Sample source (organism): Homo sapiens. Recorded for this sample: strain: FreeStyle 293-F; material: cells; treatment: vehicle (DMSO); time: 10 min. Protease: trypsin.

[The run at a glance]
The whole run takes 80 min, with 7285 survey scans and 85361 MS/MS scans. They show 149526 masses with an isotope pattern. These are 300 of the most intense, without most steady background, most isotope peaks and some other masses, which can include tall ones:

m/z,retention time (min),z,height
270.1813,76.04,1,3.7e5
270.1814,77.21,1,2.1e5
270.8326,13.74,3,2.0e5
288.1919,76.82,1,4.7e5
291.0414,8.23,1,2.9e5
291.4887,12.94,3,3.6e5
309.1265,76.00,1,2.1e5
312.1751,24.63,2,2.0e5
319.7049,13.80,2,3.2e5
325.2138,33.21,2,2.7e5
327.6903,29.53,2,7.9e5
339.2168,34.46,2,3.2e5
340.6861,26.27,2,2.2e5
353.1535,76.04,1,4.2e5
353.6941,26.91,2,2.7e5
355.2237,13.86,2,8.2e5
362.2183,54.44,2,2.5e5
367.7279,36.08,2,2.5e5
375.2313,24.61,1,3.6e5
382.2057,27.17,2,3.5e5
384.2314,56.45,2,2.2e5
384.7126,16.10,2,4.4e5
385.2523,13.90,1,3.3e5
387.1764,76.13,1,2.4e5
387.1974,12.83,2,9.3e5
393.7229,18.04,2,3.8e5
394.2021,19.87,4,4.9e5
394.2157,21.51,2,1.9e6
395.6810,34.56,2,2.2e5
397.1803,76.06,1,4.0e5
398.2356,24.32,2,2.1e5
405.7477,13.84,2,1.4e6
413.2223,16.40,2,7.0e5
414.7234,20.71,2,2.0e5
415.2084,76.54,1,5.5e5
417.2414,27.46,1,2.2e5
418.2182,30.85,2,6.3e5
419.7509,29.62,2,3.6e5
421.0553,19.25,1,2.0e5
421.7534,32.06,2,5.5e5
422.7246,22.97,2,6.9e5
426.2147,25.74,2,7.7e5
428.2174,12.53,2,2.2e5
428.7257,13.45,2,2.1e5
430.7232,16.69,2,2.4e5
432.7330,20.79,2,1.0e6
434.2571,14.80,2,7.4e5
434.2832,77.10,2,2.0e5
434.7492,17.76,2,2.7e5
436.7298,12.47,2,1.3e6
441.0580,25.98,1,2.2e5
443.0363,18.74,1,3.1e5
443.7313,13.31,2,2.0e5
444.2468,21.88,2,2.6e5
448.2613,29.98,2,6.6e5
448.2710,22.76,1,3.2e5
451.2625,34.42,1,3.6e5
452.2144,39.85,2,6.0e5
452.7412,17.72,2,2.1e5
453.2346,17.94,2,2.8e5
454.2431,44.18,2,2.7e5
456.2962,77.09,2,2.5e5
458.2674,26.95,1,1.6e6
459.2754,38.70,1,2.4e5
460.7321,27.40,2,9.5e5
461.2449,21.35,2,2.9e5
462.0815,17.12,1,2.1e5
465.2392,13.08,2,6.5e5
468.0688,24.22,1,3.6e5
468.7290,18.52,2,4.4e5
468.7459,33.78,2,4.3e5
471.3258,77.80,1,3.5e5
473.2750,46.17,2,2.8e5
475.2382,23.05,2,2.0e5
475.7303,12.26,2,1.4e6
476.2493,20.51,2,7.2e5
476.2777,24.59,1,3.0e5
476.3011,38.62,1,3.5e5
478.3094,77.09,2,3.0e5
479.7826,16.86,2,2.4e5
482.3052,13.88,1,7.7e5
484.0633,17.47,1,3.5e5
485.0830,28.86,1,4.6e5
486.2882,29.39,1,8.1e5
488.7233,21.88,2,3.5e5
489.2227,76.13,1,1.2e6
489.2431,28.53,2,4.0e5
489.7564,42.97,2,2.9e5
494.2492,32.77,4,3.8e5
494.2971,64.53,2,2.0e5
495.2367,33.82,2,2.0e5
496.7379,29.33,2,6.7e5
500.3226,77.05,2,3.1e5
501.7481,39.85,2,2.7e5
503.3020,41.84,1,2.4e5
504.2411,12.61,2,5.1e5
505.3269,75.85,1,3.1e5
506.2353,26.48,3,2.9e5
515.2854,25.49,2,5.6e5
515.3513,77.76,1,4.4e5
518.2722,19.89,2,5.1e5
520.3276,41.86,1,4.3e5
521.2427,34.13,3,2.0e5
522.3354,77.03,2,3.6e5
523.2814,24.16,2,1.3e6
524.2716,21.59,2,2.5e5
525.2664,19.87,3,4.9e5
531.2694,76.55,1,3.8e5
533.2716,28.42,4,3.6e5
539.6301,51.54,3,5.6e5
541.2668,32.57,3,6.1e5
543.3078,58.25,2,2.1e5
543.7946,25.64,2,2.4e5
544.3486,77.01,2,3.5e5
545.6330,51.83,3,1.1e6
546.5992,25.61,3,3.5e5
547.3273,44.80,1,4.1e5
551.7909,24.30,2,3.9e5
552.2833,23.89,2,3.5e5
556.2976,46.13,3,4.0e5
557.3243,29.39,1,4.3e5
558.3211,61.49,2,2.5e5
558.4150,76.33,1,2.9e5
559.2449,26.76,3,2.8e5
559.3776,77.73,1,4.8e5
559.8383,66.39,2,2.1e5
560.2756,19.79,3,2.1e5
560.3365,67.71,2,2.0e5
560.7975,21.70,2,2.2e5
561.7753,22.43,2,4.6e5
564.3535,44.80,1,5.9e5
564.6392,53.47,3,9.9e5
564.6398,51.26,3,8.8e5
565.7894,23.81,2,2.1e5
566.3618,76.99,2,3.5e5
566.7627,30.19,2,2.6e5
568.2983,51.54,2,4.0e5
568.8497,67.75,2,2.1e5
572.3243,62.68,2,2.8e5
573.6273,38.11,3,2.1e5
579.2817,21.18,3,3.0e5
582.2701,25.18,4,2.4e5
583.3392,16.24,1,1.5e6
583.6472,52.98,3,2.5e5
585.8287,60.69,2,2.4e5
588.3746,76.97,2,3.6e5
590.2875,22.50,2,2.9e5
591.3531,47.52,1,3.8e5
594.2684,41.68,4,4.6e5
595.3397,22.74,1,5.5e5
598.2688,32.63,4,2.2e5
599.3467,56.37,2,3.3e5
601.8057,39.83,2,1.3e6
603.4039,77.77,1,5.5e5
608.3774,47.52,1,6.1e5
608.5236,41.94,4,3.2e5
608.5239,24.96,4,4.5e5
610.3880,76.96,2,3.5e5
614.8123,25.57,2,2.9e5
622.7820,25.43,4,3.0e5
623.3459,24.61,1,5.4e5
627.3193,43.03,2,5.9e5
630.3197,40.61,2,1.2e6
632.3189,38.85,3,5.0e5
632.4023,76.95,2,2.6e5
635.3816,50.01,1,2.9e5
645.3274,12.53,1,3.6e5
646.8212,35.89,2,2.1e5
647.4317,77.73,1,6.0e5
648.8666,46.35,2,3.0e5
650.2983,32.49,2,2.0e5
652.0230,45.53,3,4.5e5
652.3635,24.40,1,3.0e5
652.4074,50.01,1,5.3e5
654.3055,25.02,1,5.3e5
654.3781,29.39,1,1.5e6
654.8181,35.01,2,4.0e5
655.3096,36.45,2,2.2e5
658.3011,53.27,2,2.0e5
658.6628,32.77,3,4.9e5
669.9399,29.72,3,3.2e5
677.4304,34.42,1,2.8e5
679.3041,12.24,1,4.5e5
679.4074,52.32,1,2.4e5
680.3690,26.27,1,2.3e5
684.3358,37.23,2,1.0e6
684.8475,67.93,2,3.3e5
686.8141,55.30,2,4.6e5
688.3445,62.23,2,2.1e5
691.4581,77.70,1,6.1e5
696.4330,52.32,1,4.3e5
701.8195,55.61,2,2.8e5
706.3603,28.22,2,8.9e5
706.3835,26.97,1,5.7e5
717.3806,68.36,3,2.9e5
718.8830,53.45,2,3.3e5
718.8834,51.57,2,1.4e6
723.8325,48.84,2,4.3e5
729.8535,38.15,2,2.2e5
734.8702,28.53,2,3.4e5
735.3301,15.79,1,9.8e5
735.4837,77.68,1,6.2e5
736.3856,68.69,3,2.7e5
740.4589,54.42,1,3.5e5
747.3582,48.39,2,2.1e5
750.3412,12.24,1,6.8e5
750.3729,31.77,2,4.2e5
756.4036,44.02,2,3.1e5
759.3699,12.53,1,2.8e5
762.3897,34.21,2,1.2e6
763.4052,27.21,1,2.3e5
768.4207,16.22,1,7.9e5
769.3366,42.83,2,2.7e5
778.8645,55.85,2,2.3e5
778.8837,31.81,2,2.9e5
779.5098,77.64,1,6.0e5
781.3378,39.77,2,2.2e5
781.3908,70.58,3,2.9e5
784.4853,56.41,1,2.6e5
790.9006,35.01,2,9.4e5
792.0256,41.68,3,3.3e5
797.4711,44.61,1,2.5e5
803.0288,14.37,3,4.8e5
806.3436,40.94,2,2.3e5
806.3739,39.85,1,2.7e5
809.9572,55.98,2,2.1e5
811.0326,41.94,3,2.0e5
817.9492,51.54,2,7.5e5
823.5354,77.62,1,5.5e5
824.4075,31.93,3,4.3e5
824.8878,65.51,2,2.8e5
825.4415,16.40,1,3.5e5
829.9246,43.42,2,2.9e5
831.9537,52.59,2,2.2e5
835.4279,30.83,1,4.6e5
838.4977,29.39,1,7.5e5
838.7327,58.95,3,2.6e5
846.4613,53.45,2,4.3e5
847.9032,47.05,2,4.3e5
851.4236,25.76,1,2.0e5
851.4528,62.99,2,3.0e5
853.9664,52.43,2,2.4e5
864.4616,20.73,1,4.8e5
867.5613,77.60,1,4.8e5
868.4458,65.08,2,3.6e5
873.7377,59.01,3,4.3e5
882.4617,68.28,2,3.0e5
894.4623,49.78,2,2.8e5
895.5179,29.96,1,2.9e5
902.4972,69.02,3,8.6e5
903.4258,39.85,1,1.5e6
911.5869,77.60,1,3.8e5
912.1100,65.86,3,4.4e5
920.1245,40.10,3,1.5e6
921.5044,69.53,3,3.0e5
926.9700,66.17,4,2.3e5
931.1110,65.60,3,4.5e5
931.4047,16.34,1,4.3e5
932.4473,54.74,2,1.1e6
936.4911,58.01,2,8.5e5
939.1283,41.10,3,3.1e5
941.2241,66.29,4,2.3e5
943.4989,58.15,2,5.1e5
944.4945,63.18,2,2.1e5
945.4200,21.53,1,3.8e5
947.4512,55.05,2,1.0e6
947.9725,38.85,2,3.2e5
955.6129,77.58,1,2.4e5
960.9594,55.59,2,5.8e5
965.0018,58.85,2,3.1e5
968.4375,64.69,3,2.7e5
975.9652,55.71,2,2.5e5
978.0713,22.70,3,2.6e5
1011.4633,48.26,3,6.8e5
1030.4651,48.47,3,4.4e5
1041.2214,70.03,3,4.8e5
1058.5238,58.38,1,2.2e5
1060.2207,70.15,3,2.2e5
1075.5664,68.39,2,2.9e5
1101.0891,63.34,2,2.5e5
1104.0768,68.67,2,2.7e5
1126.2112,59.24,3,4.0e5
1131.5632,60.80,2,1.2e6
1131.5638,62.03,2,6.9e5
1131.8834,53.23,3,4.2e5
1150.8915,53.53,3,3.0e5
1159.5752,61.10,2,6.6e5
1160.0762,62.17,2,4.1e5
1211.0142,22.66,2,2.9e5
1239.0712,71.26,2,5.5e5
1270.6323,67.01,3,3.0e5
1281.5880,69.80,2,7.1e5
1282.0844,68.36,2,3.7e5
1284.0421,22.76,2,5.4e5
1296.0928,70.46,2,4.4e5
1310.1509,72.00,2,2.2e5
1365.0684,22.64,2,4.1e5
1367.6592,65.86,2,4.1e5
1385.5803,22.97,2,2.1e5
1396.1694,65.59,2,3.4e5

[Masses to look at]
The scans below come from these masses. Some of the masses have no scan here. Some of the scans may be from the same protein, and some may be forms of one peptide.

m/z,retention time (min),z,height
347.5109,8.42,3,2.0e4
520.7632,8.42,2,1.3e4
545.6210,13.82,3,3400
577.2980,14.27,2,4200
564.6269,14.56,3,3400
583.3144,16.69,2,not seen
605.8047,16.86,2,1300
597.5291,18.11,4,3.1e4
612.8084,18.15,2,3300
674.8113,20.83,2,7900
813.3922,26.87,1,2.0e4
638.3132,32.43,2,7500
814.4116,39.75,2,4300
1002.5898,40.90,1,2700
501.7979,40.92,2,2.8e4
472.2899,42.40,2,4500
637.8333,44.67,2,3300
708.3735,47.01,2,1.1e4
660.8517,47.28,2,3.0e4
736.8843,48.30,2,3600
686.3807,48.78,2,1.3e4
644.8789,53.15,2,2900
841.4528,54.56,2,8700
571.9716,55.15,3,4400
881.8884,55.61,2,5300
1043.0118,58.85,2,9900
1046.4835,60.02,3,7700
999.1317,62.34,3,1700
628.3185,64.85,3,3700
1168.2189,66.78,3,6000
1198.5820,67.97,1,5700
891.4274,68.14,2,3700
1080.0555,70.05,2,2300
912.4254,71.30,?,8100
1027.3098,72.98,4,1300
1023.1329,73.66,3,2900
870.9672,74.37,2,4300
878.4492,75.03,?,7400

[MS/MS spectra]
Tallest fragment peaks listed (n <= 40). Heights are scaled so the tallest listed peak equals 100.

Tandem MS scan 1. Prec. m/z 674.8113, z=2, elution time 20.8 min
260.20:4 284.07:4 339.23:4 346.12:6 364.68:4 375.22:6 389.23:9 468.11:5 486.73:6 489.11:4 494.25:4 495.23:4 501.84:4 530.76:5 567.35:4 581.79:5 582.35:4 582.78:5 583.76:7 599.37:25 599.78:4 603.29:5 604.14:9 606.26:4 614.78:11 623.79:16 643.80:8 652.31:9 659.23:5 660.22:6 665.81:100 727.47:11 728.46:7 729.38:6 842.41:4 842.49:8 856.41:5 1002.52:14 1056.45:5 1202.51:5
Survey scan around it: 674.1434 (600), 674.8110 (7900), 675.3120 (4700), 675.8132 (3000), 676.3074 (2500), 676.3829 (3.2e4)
Ion assignments: 389.23 y_3 +LEK, 599.37 y_5 +PL, 727.47 y_6 +K, 842.49 y_7 +D, 1002.52 y_8 +C[Carbamidomethyl], 1202.51 b_9, 582.35 y_5-NH3, 604.14 b_4-H2O, 1056.45 b_8-NH3, 665.81 prec-H2O^2
Best match: [Carbamidomethyl]-EC[Carbamidomethyl]C[Carbamidomethyl]DKPLLEK (75%) or E[Carbamidomethyl]C[Carbamidomethyl]C[Carbamidomethyl]DKPLLEK (15%)
The site of the modification is ambiguous.
Protein: Albumin (ALB, P02769, Bos taurus), a common contaminant

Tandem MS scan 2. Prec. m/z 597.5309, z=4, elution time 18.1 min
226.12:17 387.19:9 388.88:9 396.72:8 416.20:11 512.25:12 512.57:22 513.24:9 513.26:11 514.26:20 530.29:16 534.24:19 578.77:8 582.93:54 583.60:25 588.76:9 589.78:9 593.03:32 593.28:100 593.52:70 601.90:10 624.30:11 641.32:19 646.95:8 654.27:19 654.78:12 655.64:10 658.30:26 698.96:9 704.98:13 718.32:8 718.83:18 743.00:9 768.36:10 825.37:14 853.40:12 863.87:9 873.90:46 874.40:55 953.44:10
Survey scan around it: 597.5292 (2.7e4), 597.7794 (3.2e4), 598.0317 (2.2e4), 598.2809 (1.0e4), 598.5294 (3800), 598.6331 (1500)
Ion assignments: 514.26 b_7, 513.24 y_12-NH3^2, 593.03 prec-H2O^4, 593.28 prec-NH3^4, 593.52 prec-NH3^4 13C
Best match: AASAAAASAAAASAASGSPGPGEGSAGGEK (60%)
Protein: Transcription intermediary factor 1-beta (TRIM28, Q13263), if the peptide is right

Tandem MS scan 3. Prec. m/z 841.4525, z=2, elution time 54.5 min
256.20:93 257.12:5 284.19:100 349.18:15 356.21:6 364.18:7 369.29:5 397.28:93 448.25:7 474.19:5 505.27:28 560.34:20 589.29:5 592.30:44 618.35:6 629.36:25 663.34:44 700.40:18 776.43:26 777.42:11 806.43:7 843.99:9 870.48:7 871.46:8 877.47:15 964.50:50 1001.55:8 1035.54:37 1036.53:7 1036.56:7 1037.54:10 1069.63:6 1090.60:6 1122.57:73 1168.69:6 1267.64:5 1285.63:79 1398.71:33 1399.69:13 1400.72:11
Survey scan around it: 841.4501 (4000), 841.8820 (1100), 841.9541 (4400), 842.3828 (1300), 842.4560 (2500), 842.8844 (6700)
Ion assignments: 349.18 y_3 +SSR, 448.25 y_4 +V, 505.27 y_5 +G, 592.30 y_6 +S, 663.34 y_7 +A, 776.43 y_8 +L, 877.47 y_9 +T, 964.50 y_10 +S, 1035.54 y_11 +A, 1122.57 y_12 +S, 1285.63 y_13 +Y, 1398.71 y_14 +I, 284.19 b_2 +[Carbamidomethyl]-LL, 397.28 b_3 +I, 560.34 b_4 +Y, 1090.60 b_10, 629.36 b_5-H2O, 700.40 b_6-H2O, 1001.55 b_9-H2O, 256.20 a_2, 369.29 a_3, 364.18 IYS internal
Best match: [Carbamidomethyl]-LLIYSASTLASGVSSR (70%)

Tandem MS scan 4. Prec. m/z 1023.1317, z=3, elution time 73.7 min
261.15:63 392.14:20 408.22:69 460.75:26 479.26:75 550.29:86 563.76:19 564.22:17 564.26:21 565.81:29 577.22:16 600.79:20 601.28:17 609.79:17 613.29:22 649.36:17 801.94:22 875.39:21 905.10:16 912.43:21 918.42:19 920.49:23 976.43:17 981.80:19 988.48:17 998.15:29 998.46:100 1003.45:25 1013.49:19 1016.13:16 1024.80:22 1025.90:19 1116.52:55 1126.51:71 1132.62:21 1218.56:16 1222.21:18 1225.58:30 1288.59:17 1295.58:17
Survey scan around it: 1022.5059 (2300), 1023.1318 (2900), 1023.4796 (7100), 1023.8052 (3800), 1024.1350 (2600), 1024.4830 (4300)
Ion assignments: 261.15 y_2 +NK, 408.22 y_3 +F, 479.26 y_4 +A, 550.29 y_5 +A, 649.36 y_6 +V, 998.46 y_9 +SM[Oxidation]D, 1126.51 y_10 +Q, 563.76 y_10^2, 1225.58 y_11 +V, 613.29 y_11^2, 976.43 y_17^2, 875.39 b_8, 1003.45 b_9 +Q, 1116.52 b_10 +I, 1288.59 b_12 +TA, 392.14 FED internal, 564.26 y_10^2 13C
Best match: VGTDMLEEQITAFEDYVQSM[Oxidation]DVAAFNK (90%)
Protein: Elongation factor 1-beta (EEF1B2, P24534)

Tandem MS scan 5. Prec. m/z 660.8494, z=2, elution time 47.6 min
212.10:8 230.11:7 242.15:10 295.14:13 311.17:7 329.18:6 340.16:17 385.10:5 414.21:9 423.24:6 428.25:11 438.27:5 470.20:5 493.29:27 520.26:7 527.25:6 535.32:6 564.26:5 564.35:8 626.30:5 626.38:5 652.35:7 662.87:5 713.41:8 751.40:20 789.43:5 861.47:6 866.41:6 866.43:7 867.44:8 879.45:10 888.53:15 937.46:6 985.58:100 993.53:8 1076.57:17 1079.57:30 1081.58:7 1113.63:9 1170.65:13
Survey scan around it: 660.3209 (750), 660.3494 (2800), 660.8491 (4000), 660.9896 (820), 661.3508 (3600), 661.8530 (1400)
Ion assignments: 535.32 y_4, 751.40 y_6 +SE, 879.45 y_7 +Q, 1079.57 y_9 +SL, 242.15 b_2 +LQ, 329.18 b_3 +S, 311.17 b_3-H2O, 652.35 prec-NH3^2
Best match: LQSLQSELQFK (90%)
Protein: ATR-interacting protein (ATRIP, Q8WXE1)

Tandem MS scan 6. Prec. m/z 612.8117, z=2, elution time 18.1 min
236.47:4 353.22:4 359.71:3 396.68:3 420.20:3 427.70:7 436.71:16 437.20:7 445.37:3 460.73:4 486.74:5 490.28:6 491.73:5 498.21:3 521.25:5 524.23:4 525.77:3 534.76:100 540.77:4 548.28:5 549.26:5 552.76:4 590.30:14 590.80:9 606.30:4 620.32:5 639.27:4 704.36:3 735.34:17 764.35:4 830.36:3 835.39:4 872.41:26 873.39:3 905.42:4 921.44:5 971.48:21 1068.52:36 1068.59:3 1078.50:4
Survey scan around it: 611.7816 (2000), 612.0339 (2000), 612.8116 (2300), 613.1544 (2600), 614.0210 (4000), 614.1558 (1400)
Ion assignments: 420.20 y_4, 521.25 y_5 +T, 620.32 y_6 +V, 735.34 y_7 +D, 872.41 y_8 +H, 436.71 y_8^2, 971.48 y_9 +V, 1068.52 y_10 +P, 534.76 y_10^2, 353.22 b_3 +[Carbamidomethyl]-VPV, 490.28 b_4 +H, 704.36 b_6 +DV, 460.73 b_8^2 +TD, 1078.50 b_10 +AS, 427.70 y_8-H2O^2, 525.77 y_10-H2O^2
Best match: [Carbamidomethyl]-VPVHDVTDASK (85%)
Protein: Filamin-A (FLNA, P21333)

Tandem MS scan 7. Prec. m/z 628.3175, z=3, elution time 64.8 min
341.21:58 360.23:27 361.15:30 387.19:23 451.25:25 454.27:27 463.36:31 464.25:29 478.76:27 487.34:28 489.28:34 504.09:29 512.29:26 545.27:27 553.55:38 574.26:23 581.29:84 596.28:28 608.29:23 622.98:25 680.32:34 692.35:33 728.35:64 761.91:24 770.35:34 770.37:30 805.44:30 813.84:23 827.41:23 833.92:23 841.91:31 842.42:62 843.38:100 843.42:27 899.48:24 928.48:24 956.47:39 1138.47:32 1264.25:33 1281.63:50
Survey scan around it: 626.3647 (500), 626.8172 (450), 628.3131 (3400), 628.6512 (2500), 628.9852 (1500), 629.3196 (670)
Ion assignments: 581.29 y_5, 728.35 y_6 +F, 843.38 y_7 +D, 956.47 y_8 +L, 1281.63 y_11 +PDL, 761.91 y_13^2 +LK, 841.91 y_14^2 +C[Carbamidomethyl], 361.15 b_3 +SLC[Carbamidomethyl], 464.25 b_8^2, 512.29 b_9-NH3^2
Best match: SLC[Carbamidomethyl]LKPDLLDFTFEGK (90%)
Protein: Puromycin-sensitive aminopeptidase (NPEPPS, P55786) (or a close relative)

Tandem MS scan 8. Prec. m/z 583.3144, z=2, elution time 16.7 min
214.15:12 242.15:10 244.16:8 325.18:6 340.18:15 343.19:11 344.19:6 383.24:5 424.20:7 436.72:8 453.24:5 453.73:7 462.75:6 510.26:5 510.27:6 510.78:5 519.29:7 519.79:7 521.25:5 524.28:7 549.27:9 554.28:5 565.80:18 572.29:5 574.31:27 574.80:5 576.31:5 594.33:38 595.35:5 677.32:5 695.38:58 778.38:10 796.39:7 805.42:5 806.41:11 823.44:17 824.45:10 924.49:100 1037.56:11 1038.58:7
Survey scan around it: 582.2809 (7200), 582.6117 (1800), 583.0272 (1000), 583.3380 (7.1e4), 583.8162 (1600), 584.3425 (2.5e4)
Ion assignments: 383.24 y_3 +HVK, 594.33 y_6 +GGP, 695.38 y_7 +T, 823.44 y_8 +Q, 924.49 y_9 +T, 462.75 y_9^2, 1037.56 y_10 +L, 519.29 y_10^2, 242.15 b_2 +[Carbamidomethyl]-AL, 343.19 b_3 +T, 572.29 b_5 +QT, 510.26 b_10^2, 805.42 y_8-H2O, 806.41 y_8-NH3, 453.73 y_9-H2O^2, 510.27 y_10-H2O^2, 510.78 y_10-NH3^2, 325.18 b_3-H2O, 453.24 b_4-H2O, 554.28 b_5-H2O, 214.15 a_2, 574.31 prec-H2O^2, 574.80 prec-NH3^2
Best match: [Carbamidomethyl]-ALTQTGGPHVK (85%)
Protein: Filamin-A (FLNA, P21333)

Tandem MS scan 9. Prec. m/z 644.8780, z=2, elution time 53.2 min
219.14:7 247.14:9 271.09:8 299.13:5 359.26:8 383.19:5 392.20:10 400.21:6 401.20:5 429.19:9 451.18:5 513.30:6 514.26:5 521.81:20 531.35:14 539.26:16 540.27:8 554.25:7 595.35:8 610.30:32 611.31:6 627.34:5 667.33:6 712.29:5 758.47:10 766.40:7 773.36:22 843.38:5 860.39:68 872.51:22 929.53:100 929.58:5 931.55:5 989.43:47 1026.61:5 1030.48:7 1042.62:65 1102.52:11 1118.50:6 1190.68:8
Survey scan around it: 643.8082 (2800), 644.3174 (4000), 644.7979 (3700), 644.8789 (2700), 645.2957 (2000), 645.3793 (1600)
Ion assignments: 359.26 y_3 +IVK, 531.35 y_5 +TA, 758.47 y_7 +LN, 872.51 y_8 +N, 929.53 y_9 +G, 1042.62 y_10 +I, 521.81 y_10^2, 595.35 y_11^2 +F, 247.14 b_2 +VF, 513.30 y_10-NH3^2, 514.26 b_5-NH3, 627.34 b_6-NH3
Best match: VFIGNLNTAIVK (95%)
Protein: RNA-binding Raly-like protein (RALYL, Q86SE5) (or a close relative)

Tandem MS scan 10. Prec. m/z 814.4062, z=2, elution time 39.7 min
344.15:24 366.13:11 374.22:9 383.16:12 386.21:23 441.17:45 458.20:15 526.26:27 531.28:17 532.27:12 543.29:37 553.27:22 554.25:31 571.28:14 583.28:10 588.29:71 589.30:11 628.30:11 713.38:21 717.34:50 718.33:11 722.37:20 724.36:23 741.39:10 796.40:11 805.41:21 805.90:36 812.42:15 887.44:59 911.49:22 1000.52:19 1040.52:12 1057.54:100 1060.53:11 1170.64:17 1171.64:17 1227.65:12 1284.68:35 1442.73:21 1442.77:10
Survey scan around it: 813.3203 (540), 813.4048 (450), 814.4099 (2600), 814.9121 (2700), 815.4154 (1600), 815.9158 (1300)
Ion assignments: none made
Best match: no reliable match

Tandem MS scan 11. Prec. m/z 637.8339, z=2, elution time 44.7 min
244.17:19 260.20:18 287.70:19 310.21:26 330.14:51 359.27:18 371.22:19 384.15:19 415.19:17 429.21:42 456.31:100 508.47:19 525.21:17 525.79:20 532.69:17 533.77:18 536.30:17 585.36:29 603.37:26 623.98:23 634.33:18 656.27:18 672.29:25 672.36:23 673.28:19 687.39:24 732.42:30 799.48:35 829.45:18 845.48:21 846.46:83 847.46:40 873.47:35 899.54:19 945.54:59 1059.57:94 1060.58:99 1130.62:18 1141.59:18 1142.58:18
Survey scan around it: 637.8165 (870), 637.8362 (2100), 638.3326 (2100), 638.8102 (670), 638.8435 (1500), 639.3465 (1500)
Ion assignments: 260.20 y_2 +LK, 456.31 y_4 +PV, 603.37 y_5 +F, 732.42 y_6 +E, 846.46 y_7 +N, 945.54 y_8 +V, 1059.57 y_9 +N, 1130.62 y_10 +A, 330.14 b_3 +[Carbamidomethyl]-SAN, 429.21 b_4 +V, 672.29 b_6 +NE, 829.45 y_7-NH3, 310.21 PVL internal, 1060.58 y_9 13C
Best match: [Carbamidomethyl]-SANVNEFPVLK (90%)
Protein: Exportin-2 (CSE1L, P55060)

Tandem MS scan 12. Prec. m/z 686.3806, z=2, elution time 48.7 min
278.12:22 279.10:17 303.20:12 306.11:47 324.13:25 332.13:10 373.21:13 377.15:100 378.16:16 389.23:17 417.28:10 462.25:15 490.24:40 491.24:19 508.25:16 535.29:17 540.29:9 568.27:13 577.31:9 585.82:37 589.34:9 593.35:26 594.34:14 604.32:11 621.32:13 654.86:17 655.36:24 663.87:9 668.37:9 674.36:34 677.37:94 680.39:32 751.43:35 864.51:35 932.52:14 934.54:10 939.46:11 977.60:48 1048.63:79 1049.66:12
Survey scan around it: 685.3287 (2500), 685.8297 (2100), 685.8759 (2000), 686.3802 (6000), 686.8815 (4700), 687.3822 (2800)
Ion assignments: 303.20 y_3 +GVK, 680.39 y_6 +YTL, 751.43 y_7 +A, 864.51 y_8 +L, 977.60 y_9 +L, 1048.63 y_10 +A, 593.35 y_11^2 +H, 324.13 b_2 +[Carbamidomethyl]-EH, 508.25 b_4 +AL, 621.32 b_5 +L, 535.29 b_9^2, 306.11 b_2-H2O, 377.15 b_3-H2O, 490.24 b_4-H2O, 674.36 b_6-H2O, 604.32 b_11-H2O^2, 677.37 prec-H2O^2
Best match: [Carbamidomethyl]-EHALLAYTLGVK (65%) or E[Carbamidomethyl]HALLAYTLGVK (15%) or EH[Carbamidomethyl]ALLAYTLGVK (10%)
The site of the modification is ambiguous.
Protein: Elongation factor 1-alpha 1 (EEF1A1, P68104) (or a close relative)

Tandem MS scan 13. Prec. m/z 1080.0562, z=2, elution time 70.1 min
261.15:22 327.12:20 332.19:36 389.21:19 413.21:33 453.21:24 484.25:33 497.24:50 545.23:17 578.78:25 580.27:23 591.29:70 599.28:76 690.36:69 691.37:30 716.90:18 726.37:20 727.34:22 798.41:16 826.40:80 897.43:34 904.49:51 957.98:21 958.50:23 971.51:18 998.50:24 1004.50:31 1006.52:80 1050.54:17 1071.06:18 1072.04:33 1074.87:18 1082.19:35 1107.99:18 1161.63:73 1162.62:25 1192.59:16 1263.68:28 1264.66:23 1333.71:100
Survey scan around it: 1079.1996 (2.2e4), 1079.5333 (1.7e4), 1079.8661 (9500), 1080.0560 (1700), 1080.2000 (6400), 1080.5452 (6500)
Ion assignments: 261.15 y_2 +NK, 332.19 y_3 +A, 591.29 y_5 +C[Carbamidomethyl]V, 690.36 y_6 +V, 904.49 y_8 +TI, 1161.63 y_11 +GTV, 1333.71 y_13 +AT, 716.90 y_14^2 +V, 957.98 y_19^2, 1006.52 y_20^2 +P, 413.21 b_4, 484.25 b_5 +A, 599.28 b_6 +D, 727.34 b_7 +Q, 826.40 b_8 +V, 897.43 b_9 +A, 998.50 b_10 +T, 798.41 a_8, 1071.06 prec-H2O^2, 580.27 PPAADQ internal
Best match: FPPAADQVATGTVTIVC[Carbamidomethyl]VANK (99%)

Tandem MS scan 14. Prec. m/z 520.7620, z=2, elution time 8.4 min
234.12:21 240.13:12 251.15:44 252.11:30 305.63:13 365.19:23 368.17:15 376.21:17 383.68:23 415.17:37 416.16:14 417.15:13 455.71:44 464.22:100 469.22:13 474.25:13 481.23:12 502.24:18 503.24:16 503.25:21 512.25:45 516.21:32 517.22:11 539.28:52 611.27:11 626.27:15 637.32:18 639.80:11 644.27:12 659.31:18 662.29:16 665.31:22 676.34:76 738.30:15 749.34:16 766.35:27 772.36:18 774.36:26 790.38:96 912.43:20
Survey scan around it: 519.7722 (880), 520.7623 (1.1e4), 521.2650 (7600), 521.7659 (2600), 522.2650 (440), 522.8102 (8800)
Ion assignments: 376.21 y_3 +TQK, 539.28 y_4 +Y, 676.34 y_5 +H, 790.38 y_6 +N, 464.22 y_7^2 +H, 251.15 b_2 +LH, 365.19 b_3 +N, 502.24 b_4 +H, 665.31 b_5 +Y, 766.35 b_6 +T, 383.68 b_6^2, 659.31 y_5-NH3, 772.36 y_6-H2O, 455.71 y_7-NH3^2, 749.34 b_6-NH3, 474.25 a_4, 637.32 a_5, 512.25 prec-NH3^2, 252.11 HN internal, 415.17 NHY internal, 516.21 NHYT internal
Best match: LHNHYTQK (99%)

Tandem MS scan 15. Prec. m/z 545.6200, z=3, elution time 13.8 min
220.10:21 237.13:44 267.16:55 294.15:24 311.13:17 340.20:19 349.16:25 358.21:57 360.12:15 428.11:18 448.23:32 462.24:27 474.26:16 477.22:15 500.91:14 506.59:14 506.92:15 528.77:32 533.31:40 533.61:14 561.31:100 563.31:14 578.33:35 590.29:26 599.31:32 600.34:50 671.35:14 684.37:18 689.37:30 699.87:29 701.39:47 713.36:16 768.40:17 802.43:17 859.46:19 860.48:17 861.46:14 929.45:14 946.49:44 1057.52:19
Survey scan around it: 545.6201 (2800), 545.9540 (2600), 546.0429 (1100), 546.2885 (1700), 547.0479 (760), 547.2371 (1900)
Ion assignments: 358.21 y_3 +PNK, 600.34 y_5 +NK, 701.39 y_6 +T, 802.43 y_7 +T, 859.46 y_8 +G, 946.49 y_9 +S, 671.35 y_13^2, 699.87 y_14^2 +G, 768.40 y_15^2 +H, 237.13 b_2 +VH, 294.15 b_3 +G, 448.23 b_5 +PG, 561.31 b_6 +I, 689.37 b_7 +Q, 684.37 y_6-NH3, 929.45 y_9-NH3, 1057.52 y_10-NH3, 528.77 y_10-H2O^2, 533.31 a_6, 349.16 HGPG internal
Best match: VHGPGIQSGTTNKPNK (99%)
Protein: Filamin-A (FLNA, P21333)

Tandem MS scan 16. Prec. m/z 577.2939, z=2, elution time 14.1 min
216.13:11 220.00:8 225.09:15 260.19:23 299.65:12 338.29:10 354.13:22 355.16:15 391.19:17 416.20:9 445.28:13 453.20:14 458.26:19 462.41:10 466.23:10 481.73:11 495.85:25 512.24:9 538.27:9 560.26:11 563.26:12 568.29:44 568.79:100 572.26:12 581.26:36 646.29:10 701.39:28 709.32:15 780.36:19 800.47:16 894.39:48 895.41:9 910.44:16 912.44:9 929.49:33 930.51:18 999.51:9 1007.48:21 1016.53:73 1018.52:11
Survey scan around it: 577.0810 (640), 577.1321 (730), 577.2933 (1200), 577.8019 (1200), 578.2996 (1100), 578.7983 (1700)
Ion assignments: 260.19 y_2 +LK, 445.28 y_4 +AN, 701.39 y_6 +QQ, 800.47 y_7 +V, 929.49 y_8 +E, 1016.53 y_9 +S, 225.09 b_2 +HS, 354.13 b_3 +E, 453.20 b_4 +V, 581.26 b_5 +Q, 709.32 b_6 +Q, 355.16 b_6^2, 780.36 b_7 +A, 894.39 b_8 +N, 1007.48 b_9 +L, 999.51 y_9-NH3, 563.26 b_5-H2O, 568.29 prec-H2O^2, 568.79 prec-NH3^2
Best match: HSEVQQANLK (99%)
Protein: Coatomer subunit beta' (COPB2, P35606)

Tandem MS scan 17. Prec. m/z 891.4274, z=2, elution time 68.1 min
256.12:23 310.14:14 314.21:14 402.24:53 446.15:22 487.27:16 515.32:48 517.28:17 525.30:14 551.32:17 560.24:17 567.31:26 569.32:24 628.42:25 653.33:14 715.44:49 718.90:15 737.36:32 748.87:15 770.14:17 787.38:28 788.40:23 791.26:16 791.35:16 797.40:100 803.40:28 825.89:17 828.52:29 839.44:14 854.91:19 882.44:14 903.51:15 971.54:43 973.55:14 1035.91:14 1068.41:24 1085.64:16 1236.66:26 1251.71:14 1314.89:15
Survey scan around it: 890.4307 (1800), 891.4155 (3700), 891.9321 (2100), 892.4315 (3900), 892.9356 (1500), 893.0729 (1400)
Ion assignments: 402.24 y_3 +LNR, 515.32 y_4 +I, 628.42 y_5 +L, 715.44 y_6 +S, 828.52 y_7 +L, 748.87 y_12^2, 797.40 y_13^2 +P, 446.15 b_3 +[Carbamidomethyl]-MPC[Carbamidomethyl], 791.26 b_6 +TED, 788.40 y_13-H2O^2, 882.44 prec-H2O^2
Best match: [Carbamidomethyl]-MPC[Carbamidomethyl]TEDYLSLILNR (90%)
Protein: Albumin (ALB, P02769, Bos taurus), a common contaminant

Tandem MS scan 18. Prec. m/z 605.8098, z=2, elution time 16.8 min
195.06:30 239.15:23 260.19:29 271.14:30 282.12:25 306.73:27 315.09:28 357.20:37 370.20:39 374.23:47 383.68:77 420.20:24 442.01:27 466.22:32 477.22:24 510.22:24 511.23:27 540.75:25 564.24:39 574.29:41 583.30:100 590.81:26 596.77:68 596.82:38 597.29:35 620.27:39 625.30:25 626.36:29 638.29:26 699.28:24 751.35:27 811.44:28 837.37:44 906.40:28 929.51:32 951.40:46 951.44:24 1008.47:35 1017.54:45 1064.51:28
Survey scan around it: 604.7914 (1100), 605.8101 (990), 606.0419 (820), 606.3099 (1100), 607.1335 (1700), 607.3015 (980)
Ion assignments: 929.51 y_8, 282.12 b_2 +H[Carbamidomethyl]S, 510.22 b_4 +EV, 638.29 b_5 +Q, 383.68 b_6^2 +Q, 837.37 b_7 +A, 951.44 b_8 +N, 1064.51 b_9 +L, 620.27 b_5-H2O, 597.29 prec-NH3^2
Best match: H[Carbamidomethyl]SEVQQANLK (50%)
Protein: Coatomer subunit beta' (COPB2, P35606), if the peptide is right

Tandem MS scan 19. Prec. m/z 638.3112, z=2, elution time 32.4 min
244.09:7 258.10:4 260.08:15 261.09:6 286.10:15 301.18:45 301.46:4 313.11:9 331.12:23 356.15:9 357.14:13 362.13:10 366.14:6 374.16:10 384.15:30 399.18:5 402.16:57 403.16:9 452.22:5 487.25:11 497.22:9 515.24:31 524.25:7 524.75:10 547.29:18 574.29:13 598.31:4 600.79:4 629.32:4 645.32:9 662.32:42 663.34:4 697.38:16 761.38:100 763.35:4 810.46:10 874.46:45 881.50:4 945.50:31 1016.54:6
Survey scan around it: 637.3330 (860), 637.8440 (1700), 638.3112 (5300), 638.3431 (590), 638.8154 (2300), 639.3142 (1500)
Ion assignments: 301.18 y_3 +PGK, 547.29 y_5 +M[Oxidation]V, 662.32 y_6 +D, 761.38 y_7 +V, 874.46 y_8 +I, 945.50 y_9 +A, 1016.54 y_10 +A, 260.08 b_3 +SGD, 331.12 b_4 +A, 402.16 b_5 +A, 515.24 b_6 +I, 697.38 y_7-CH4SO, 810.46 y_8-CH4SO, 881.50 y_9-CH4SO, 313.11 b_4-H2O, 384.15 b_5-H2O, 374.16 a_5, 487.25 a_6, 244.09 GDA internal, 258.10 DAA internal, 362.13 VDM[Oxidation] internal
Best match: SGDAAIVDM[Oxidation]VPGK (99%)
Protein: Elongation factor 1-alpha 1 (EEF1A1, P68104) (or a close relative)

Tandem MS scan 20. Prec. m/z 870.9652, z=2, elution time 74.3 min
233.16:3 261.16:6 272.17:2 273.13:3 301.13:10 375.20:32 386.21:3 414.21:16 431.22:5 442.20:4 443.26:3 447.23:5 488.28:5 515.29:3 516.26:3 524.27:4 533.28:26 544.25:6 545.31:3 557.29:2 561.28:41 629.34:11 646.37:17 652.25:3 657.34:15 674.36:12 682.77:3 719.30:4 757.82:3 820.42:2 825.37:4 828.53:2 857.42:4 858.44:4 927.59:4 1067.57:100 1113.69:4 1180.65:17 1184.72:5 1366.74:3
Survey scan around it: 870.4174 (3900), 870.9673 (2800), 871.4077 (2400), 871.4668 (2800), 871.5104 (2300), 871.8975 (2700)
Ion assignments: 524.27 y_4, 857.42 y_7 +GYI, 1067.57 y_9 +PL, 1180.65 y_10 +I, 1366.74 y_11 +W, 261.16 b_2 +FL, 375.20 b_3 +N, 561.28 b_4 +W, 674.36 b_5 +I, 544.25 b_4-NH3, 657.34 b_5-NH3, 533.28 a_4, 646.37 a_5, 273.13 NW-CO internal, 301.13 NW internal, 414.21 LNW internal, 431.22 PLGY internal
Best match: FLNWIPLGYIFETK (90%)
Protein: Exportin-1 (XPO1, O14980)

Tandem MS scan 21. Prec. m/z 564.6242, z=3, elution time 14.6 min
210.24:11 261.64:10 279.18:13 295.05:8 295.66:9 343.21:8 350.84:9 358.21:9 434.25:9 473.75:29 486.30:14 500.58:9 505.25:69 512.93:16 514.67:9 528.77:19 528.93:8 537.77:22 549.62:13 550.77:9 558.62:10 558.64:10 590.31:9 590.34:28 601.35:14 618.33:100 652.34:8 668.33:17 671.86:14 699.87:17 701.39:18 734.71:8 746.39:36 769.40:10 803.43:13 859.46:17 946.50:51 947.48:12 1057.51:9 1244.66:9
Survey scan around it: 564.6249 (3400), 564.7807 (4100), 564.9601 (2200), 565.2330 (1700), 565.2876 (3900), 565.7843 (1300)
Relative to scan 15, this peptide measures about 57.01 Da heavier. The peaks in common include that scan's y_3, y_6, y_8, y_9 and y_14^2. Shifted by that mass: that scan's b_5 to 505.25, b_6 to 618.33, b_7 to 746.39.
Ion assignments: 358.21 y_3 +PNK, 486.30 y_4 +K, 701.39 y_6 +TN, 859.46 y_8 +GT, 946.50 y_9 +S, 473.75 y_9^2, 537.77 y_10^2 +Q, 1244.66 y_12 +GI, 699.87 y_14^2 +GP, 505.25 b_5, 618.33 b_6 +I, 746.39 b_7 +Q, 1057.51 y_10-NH3, 528.77 y_10-H2O^2, 590.34 a_6, 558.62 prec-H2O^3
Best match: [Carbamidomethyl]-VHGPGIQSGTTNKPNK (70%)
Protein: Filamin-A (FLNA, P21333), if the peptide is right

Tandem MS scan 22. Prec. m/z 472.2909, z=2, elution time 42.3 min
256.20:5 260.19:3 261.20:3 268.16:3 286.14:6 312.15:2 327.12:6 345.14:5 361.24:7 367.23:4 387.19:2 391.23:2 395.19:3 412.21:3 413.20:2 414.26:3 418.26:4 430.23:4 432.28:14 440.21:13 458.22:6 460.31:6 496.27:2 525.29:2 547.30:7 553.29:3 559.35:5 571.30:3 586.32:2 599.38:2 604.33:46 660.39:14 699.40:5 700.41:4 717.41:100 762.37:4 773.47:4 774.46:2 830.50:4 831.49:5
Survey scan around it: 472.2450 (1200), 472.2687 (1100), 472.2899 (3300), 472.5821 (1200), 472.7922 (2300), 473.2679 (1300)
Ion assignments: 260.19 y_2 +LK, 361.24 y_3 +T, 460.31 y_4 +V, 660.39 y_6 +AE, 773.47 y_7 +L, 256.20 a_2
Best match: [Carbamidomethyl]-LLAEVTLK (55%) or LLAE[Carbamidomethyl]VTLK (20%)
The site of the modification is ambiguous.
Protein: Phenylalanine--tRNA ligase alpha subunit (FARSA, Q9Y285), if the peptide is right

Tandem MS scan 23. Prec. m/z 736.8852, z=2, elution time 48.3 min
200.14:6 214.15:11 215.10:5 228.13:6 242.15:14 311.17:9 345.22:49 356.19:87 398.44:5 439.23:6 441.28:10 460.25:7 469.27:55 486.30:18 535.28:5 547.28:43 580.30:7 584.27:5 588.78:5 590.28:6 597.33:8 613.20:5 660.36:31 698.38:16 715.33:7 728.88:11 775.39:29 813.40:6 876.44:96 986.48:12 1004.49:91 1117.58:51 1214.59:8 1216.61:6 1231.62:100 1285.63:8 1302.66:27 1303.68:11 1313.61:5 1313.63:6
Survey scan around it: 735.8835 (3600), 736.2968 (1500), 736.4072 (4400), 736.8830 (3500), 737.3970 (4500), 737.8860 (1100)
Ion assignments: 345.22 y_3 +GLR, 460.25 y_4 +D, 547.28 y_5 +S, 660.36 y_6 +L, 775.39 y_7 +D, 876.44 y_8 +T, 1004.49 y_9 +Q, 1117.58 y_10 +L, 1231.62 y_11 +N, 1302.66 y_12 +A, 242.15 b_2 +[Carbamidomethyl]-IA, 356.19 b_3 +N, 469.27 b_4 +L, 597.33 b_5 +Q, 698.38 b_6 +T, 813.40 b_7 +D, 986.48 y_9-H2O, 1214.59 y_11-NH3, 1285.63 y_12-NH3, 580.30 b_5-NH3, 214.15 a_2
Best match: [Carbamidomethyl]-IANLQTDLSDGLR (90%)
Protein: Filamin-A (FLNA, P21333)

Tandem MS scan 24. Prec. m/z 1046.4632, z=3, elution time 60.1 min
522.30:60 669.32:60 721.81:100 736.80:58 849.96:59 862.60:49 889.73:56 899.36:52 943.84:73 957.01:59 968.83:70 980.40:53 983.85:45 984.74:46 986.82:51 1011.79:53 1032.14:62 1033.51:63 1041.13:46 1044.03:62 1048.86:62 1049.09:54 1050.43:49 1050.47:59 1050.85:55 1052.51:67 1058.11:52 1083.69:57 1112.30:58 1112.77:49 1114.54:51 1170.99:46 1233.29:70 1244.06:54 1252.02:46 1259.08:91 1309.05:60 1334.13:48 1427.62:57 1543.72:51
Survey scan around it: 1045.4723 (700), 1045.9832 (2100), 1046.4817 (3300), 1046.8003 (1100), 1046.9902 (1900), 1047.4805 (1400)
Ion assignments: none made
Best match: no reliable match

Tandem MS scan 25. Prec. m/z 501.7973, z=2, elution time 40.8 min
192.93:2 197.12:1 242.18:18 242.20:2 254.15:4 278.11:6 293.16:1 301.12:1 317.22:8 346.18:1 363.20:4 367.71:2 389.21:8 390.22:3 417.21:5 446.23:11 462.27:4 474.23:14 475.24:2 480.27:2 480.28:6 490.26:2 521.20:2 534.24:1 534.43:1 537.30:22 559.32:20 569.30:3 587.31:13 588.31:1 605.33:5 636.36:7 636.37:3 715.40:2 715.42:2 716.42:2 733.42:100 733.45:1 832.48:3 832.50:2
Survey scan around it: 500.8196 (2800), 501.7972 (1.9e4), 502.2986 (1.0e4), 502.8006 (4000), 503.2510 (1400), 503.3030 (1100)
Ion assignments: 317.22 y_3 +GIK, 480.28 y_4 +Y, 537.30 y_5 +G, 636.37 y_6 +V, 733.42 y_7 +P, 832.50 y_8 +V, 462.27 y_4-H2O, 242.18 a_2, 278.11 GYG internal, 417.21 PVGY internal, 587.31 PVGYGI internal
Best match: [Carbamidomethyl]-LVPVGYGIK (90%)
Protein: Elongation factor 1-beta (EEF1B2, P24534)

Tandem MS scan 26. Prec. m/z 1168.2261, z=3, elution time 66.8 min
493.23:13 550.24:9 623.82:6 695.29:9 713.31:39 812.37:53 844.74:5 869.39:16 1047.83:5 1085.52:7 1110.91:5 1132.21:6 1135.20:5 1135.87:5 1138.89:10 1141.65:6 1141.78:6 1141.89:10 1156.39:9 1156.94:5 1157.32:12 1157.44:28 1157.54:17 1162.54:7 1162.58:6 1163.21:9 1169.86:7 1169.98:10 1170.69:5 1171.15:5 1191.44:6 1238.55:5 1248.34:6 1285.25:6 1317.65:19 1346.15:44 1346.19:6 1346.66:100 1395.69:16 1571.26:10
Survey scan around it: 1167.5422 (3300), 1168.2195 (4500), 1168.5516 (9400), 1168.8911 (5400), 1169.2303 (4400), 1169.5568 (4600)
Ion assignments: 1346.15 y_25^2, 1395.69 y_26^2 +V, 493.23 b_4, 550.24 b_5 +G, 713.31 b_6 +Y, 812.37 b_7 +V, 695.29 b_6-H2O, 1162.54 prec-NH3^3, 1346.66 y_25^2 13C
Best match: SYIEGYVPSQADVAVFEAVSSPPPADLC[Carbamidomethyl]H[Carbamidomethyl]ALR (15%) or SYIEGYVPSQADVAVFE[Carbamidomethyl]AVSSPPPADLC[Carbamidomethyl]HALR (10%) or SYIEGYVPSQAD[Carbamidomethyl]VAVFEAVSSPPPADLC[Carbamidomethyl]HALR (5%)
The site of the modification is ambiguous.
Protein: Elongation factor 1-beta (EEF1B2, P24534), if the peptide is right

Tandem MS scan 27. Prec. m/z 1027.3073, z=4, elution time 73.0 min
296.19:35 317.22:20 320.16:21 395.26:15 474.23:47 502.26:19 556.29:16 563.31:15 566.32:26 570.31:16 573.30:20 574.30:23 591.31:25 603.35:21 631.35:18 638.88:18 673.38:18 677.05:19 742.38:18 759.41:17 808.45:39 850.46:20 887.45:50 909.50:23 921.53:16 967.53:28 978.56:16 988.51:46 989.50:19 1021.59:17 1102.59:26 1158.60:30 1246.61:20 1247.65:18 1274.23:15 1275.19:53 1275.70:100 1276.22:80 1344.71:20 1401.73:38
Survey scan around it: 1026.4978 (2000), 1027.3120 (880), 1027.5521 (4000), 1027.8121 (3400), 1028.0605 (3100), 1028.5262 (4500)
Ion assignments: 638.88 y_11^2, 566.32 b_6
Best match: VIAGQPLDIN[Deamidated]MAGEPKPYRPKPGNKRPLSALYRLESK via the M+1 peak (10%) or VIAGQPLDINMAGEPKPYRPKPGN[Deamidated]KRPLSALYRLESK via the M+1 peak (10%) or VIAGQPLDINMAGEPKPYRPKPGNKRPLSALYRLESK via the M+2 peak (5%)
A deamidated peptide is hard to tell from a heavier isotope of the unmodified one.
Protein: RNA-binding Raly-like protein (RALYL, Q86SE5), if the peptide is right

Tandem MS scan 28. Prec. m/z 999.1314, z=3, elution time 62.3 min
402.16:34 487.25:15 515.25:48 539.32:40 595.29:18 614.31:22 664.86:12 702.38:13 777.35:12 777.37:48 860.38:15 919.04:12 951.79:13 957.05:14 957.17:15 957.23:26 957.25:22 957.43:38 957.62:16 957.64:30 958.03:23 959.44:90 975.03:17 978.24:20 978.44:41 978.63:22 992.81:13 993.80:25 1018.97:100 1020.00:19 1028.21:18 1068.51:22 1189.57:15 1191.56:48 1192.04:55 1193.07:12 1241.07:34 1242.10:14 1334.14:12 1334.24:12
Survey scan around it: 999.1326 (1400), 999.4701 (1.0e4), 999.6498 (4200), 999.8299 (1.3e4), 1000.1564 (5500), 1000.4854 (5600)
Ion assignments: 539.32 y_5, 702.38 y_6 +Y, 1018.97 y_18^2, 1068.51 y_19^2 +V, 1191.56 y_21^2 +DM, 1241.07 y_22^2 +V, 402.16 b_5, 515.25 b_6 +I, 614.31 b_7 +V, 860.38 b_9 +DM, 959.44 b_10 +V, 487.25 a_6
Best match: SGDAAIVDMVPGKPMC[Carbamidomethyl]VESFSDYPPLGR (60%)
Protein: Elongation factor 1-alpha 1 (EEF1A1, P68104) (or a close relative), if the peptide is right

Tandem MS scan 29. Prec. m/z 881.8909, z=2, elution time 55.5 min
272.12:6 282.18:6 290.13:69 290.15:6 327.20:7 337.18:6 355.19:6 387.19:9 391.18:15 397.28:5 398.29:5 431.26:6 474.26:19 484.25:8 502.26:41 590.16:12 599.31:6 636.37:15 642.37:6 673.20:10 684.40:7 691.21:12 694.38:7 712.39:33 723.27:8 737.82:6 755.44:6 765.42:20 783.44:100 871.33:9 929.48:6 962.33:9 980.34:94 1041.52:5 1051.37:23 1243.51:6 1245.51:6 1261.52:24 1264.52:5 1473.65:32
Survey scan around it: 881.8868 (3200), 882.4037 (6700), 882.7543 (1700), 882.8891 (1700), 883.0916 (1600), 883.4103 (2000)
Ion assignments: 290.13 y_3 +PSS, 391.18 y_4 +T, 723.27 y_7 +C[Carbamidomethyl]GD, 980.34 y_9 +PC[Carbamidomethyl], 1051.37 y_10 +A, 1261.52 y_12 +PL, 355.19 b_4, 502.26 b_5 +F, 599.31 b_6 +P, 712.39 b_7 +L, 783.44 b_8 +A, 1473.65 b_14, 272.12 y_3-H2O, 962.33 y_9-H2O, 1243.51 y_12-H2O, 337.18 b_4-H2O, 484.25 b_5-H2O, 694.38 b_7-H2O, 765.42 b_8-H2O, 327.20 a_4, 755.44 a_8, 590.16 PC[Carbamidomethyl]C[Carbamidomethyl]GD internal, 691.21 PC[Carbamidomethyl]C[Carbamidomethyl]GDT internal
Best match: APSVFPLAPC[Carbamidomethyl]C[Carbamidomethyl]GDTPSS (99%)

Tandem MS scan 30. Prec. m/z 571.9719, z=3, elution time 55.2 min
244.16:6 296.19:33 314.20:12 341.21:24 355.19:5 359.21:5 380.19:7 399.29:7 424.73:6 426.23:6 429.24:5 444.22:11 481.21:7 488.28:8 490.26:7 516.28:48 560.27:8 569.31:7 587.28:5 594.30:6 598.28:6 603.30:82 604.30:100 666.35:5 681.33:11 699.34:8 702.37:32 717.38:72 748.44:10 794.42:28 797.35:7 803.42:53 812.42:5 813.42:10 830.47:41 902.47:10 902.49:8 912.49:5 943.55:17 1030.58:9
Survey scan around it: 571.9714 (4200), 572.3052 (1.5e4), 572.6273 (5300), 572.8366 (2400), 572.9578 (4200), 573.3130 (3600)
Ion assignments: 902.49 y_7, 699.34 b_7, 812.42 b_8 +L, 813.42 y_14-NH3^2, 681.33 b_7-H2O, 794.42 b_8-H2O
Best match: AAREAEALTQRLAE[Carbamidomethyl]K (35%)
Protein: Myosin-14 (MYH14, Q7Z406), if the peptide is right

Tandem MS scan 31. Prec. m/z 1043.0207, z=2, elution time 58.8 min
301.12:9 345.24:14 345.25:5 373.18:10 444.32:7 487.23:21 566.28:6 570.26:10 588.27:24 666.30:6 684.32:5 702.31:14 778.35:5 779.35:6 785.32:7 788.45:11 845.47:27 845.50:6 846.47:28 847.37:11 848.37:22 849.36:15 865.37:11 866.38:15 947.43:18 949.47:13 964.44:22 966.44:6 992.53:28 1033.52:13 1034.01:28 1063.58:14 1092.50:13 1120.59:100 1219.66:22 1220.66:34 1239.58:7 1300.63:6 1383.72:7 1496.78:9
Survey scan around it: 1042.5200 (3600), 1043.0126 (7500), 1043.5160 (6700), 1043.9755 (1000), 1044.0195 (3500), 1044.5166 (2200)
Ion assignments: 1063.58 y_10, 1219.66 y_11 +R, 1496.78 y_13 +NY, 588.27 b_5, 702.31 b_6 +N, 865.37 b_7 +Y, 570.26 b_5-H2O, 847.37 b_7-H2O, 848.37 b_7-NH3, 1033.52 prec-H2O^2, 1034.01 prec-NH3^2, 866.38 b_7 13C, 1220.66 y_11 13C
Best match: DVMLENYRNLVSLDTSSK via the M+1 peak (60%)
Protein: Zinc finger protein 701 (ZNF701, Q9NV72), if the peptide is right

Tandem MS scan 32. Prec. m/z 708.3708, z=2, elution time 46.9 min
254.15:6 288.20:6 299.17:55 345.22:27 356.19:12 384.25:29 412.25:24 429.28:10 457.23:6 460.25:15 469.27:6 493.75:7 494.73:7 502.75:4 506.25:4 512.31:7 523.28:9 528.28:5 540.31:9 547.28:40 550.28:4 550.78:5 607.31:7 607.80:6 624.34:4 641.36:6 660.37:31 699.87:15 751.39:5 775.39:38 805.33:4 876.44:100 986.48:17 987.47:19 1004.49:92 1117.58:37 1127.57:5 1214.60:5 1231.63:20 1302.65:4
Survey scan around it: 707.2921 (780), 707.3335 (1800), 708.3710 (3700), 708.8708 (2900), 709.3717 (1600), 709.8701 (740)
Against scan 23, this peptide measures about 57.03 Da lighter. Recurring here: that scan's y_5, y_6, y_7, y_8, y_9, y_10, y_11 and y_12. Shifted by that mass: that scan's b_3 to 299.17, b_4 to 412.25, b_5 to 540.31, b_6 to 641.36.
Ion assignments: 288.20 y_2 +LR, 345.22 y_3 +G, 460.25 y_4 +D, 547.28 y_5 +S, 660.37 y_6 +L, 775.39 y_7 +D, 876.44 y_8 +T, 1004.49 y_9 +Q, 502.75 y_9^2, 1117.58 y_10 +L, 1231.63 y_11 +N, 1302.65 y_12 +A, 299.17 b_3 +IAN, 412.25 b_4 +L, 540.31 b_5 +Q, 641.36 b_6 +T, 986.48 y_9-H2O, 987.47 y_9-NH3, 493.75 y_9-H2O^2, 550.28 y_10-H2O^2, 550.78 y_10-NH3^2, 1214.60 y_11-NH3, 607.31 y_11-H2O^2, 607.80 y_11-NH3^2, 523.28 b_5-NH3, 624.34 b_6-NH3, 512.31 a_5, 699.87 prec-NH3^2, 356.19 NLQ internal
Best match: IANLQTDLSDGLR (99%)
Protein: Filamin-A (FLNA, P21333)

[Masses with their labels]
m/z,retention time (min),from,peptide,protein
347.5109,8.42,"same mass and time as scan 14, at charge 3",LHNHYTQK,-
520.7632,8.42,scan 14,LHNHYTQK,-
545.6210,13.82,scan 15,VHGPGIQSGTTNKPNK,FLNA
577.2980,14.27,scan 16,HSEVQQANLK,COPB2
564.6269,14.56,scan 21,[Carbamidomethyl]-VHGPGIQSGTTNKPNK (uncertain),"FLNA, if the peptide is right"
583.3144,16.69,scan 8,[Carbamidomethyl]-ALTQTGGPHVK,FLNA
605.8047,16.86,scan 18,H[Carbamidomethyl]SEVQQANLK (only a guess),"COPB2, if the peptide is right"
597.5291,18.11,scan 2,AASAAAASAAAASAASGSPGPGEGSAGGEK (uncertain),"TRIM28, if the peptide is right"
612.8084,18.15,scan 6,[Carbamidomethyl]-VPVHDVTDASK,FLNA
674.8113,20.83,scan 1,[Carbamidomethyl]-EC[Carbamidomethyl]C[Carbamidomethyl]DKPLLEK (site uncertain),"ALB of Bos taurus, a contaminant"
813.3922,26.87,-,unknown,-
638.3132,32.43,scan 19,SGDAAIVDM[Oxidation]VPGK,EEF1A1 (or a close relative)
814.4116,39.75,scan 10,unknown,-
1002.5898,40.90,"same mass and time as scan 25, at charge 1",[Carbamidomethyl]-LVPVGYGIK,EEF1B2
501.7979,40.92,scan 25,[Carbamidomethyl]-LVPVGYGIK,EEF1B2
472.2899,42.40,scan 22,[Carbamidomethyl]-LLAEVTLK (uncertain),"FARSA, if the peptide is right"
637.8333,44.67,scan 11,[Carbamidomethyl]-SANVNEFPVLK,CSE1L
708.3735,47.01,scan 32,IANLQTDLSDGLR,FLNA
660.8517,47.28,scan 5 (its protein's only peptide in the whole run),LQSLQSELQFK,ATRIP (rests on one peptide)
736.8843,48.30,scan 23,[Carbamidomethyl]-IANLQTDLSDGLR,FLNA
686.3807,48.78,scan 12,[Carbamidomethyl]-EHALLAYTLGVK (site uncertain),EEF1A1 (or a close relative)
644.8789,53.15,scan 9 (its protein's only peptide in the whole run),VFIGNLNTAIVK,RALYL (or a close relative) (rests on one peptide)
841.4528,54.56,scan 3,[Carbamidomethyl]-LLIYSASTLASGVSSR (uncertain),-
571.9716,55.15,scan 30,AAREAEALTQRLAE[Carbamidomethyl]K (only a guess),"MYH14, if the peptide is right"
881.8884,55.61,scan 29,APSVFPLAPC[Carbamidomethyl]C[Carbamidomethyl]GDTPSS,-
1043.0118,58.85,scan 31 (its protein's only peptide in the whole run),DVMLENYRNLVSLDTSSK via the M+1 peak (uncertain),"ZNF701, if the peptide is right (rests on one peptide)"
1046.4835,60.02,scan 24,unknown,-
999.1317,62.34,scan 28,SGDAAIVDMVPGKPMC[Carbamidomethyl]VESFSDYPPLGR (uncertain),"EEF1A1 (or a close relative), if the peptide is right"
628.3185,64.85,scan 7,SLC[Carbamidomethyl]LKPDLLDFTFEGK,NPEPPS (or a close relative)
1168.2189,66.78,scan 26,SYIEGYVPSQADVAVFEAVSSPPPADLC[Carbamidomethyl]H[Carbamidomethyl]ALR (only a guess),"EEF1B2, if the peptide is right"
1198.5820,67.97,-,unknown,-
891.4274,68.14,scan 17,[Carbamidomethyl]-MPC[Carbamidomethyl]TEDYLSLILNR,"ALB of Bos taurus, a contaminant"
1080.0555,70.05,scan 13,FPPAADQVATGTVTIVC[Carbamidomethyl]VANK,-
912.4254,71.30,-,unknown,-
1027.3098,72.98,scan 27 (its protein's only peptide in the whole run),VIAGQPLDIN[Deamidated]MAGEPKPYRPKPGNKRPLSALYRLESK via the M+1 peak (only a guess),"RALYL, if the peptide is right (rests on one peptide)"
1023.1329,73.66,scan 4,VGTDMLEEQITAFEDYVQSM[Oxidation]DVAAFNK,EEF1B2
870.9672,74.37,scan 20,FLNWIPLGYIFETK,XPO1
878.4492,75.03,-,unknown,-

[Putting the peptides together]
- Scans 1 and 17: 2 peptides of Albumin (ALB, P02769, Bos taurus), a common contaminant. These scans cover residues 300-309 and 469-482 of its 607 residues.
- Scans 4 and 25: 2 peptides of Elongation factor 1-beta (EEF1B2, P24534). These scans cover residues 177-185 and 198-224 of its 225 residues. Scan 26 may belong here too.
- Scans 6, 8, 15, 23 and 32: 4 peptides of Filamin-A (FLNA, P21333). These scans cover residues 64-76, 1284-1294, 1360-1375 and 1440-1450 of its 2647 residues. Scan 21 may belong here too.
- Scans 12 and 19: 2 peptides of Elongation factor 1-alpha 1 (EEF1A1, P68104). These scans cover residues 135-146 and 396-408 of its 462 residues. Each could also come from a close relative. Scan 28 may belong here too.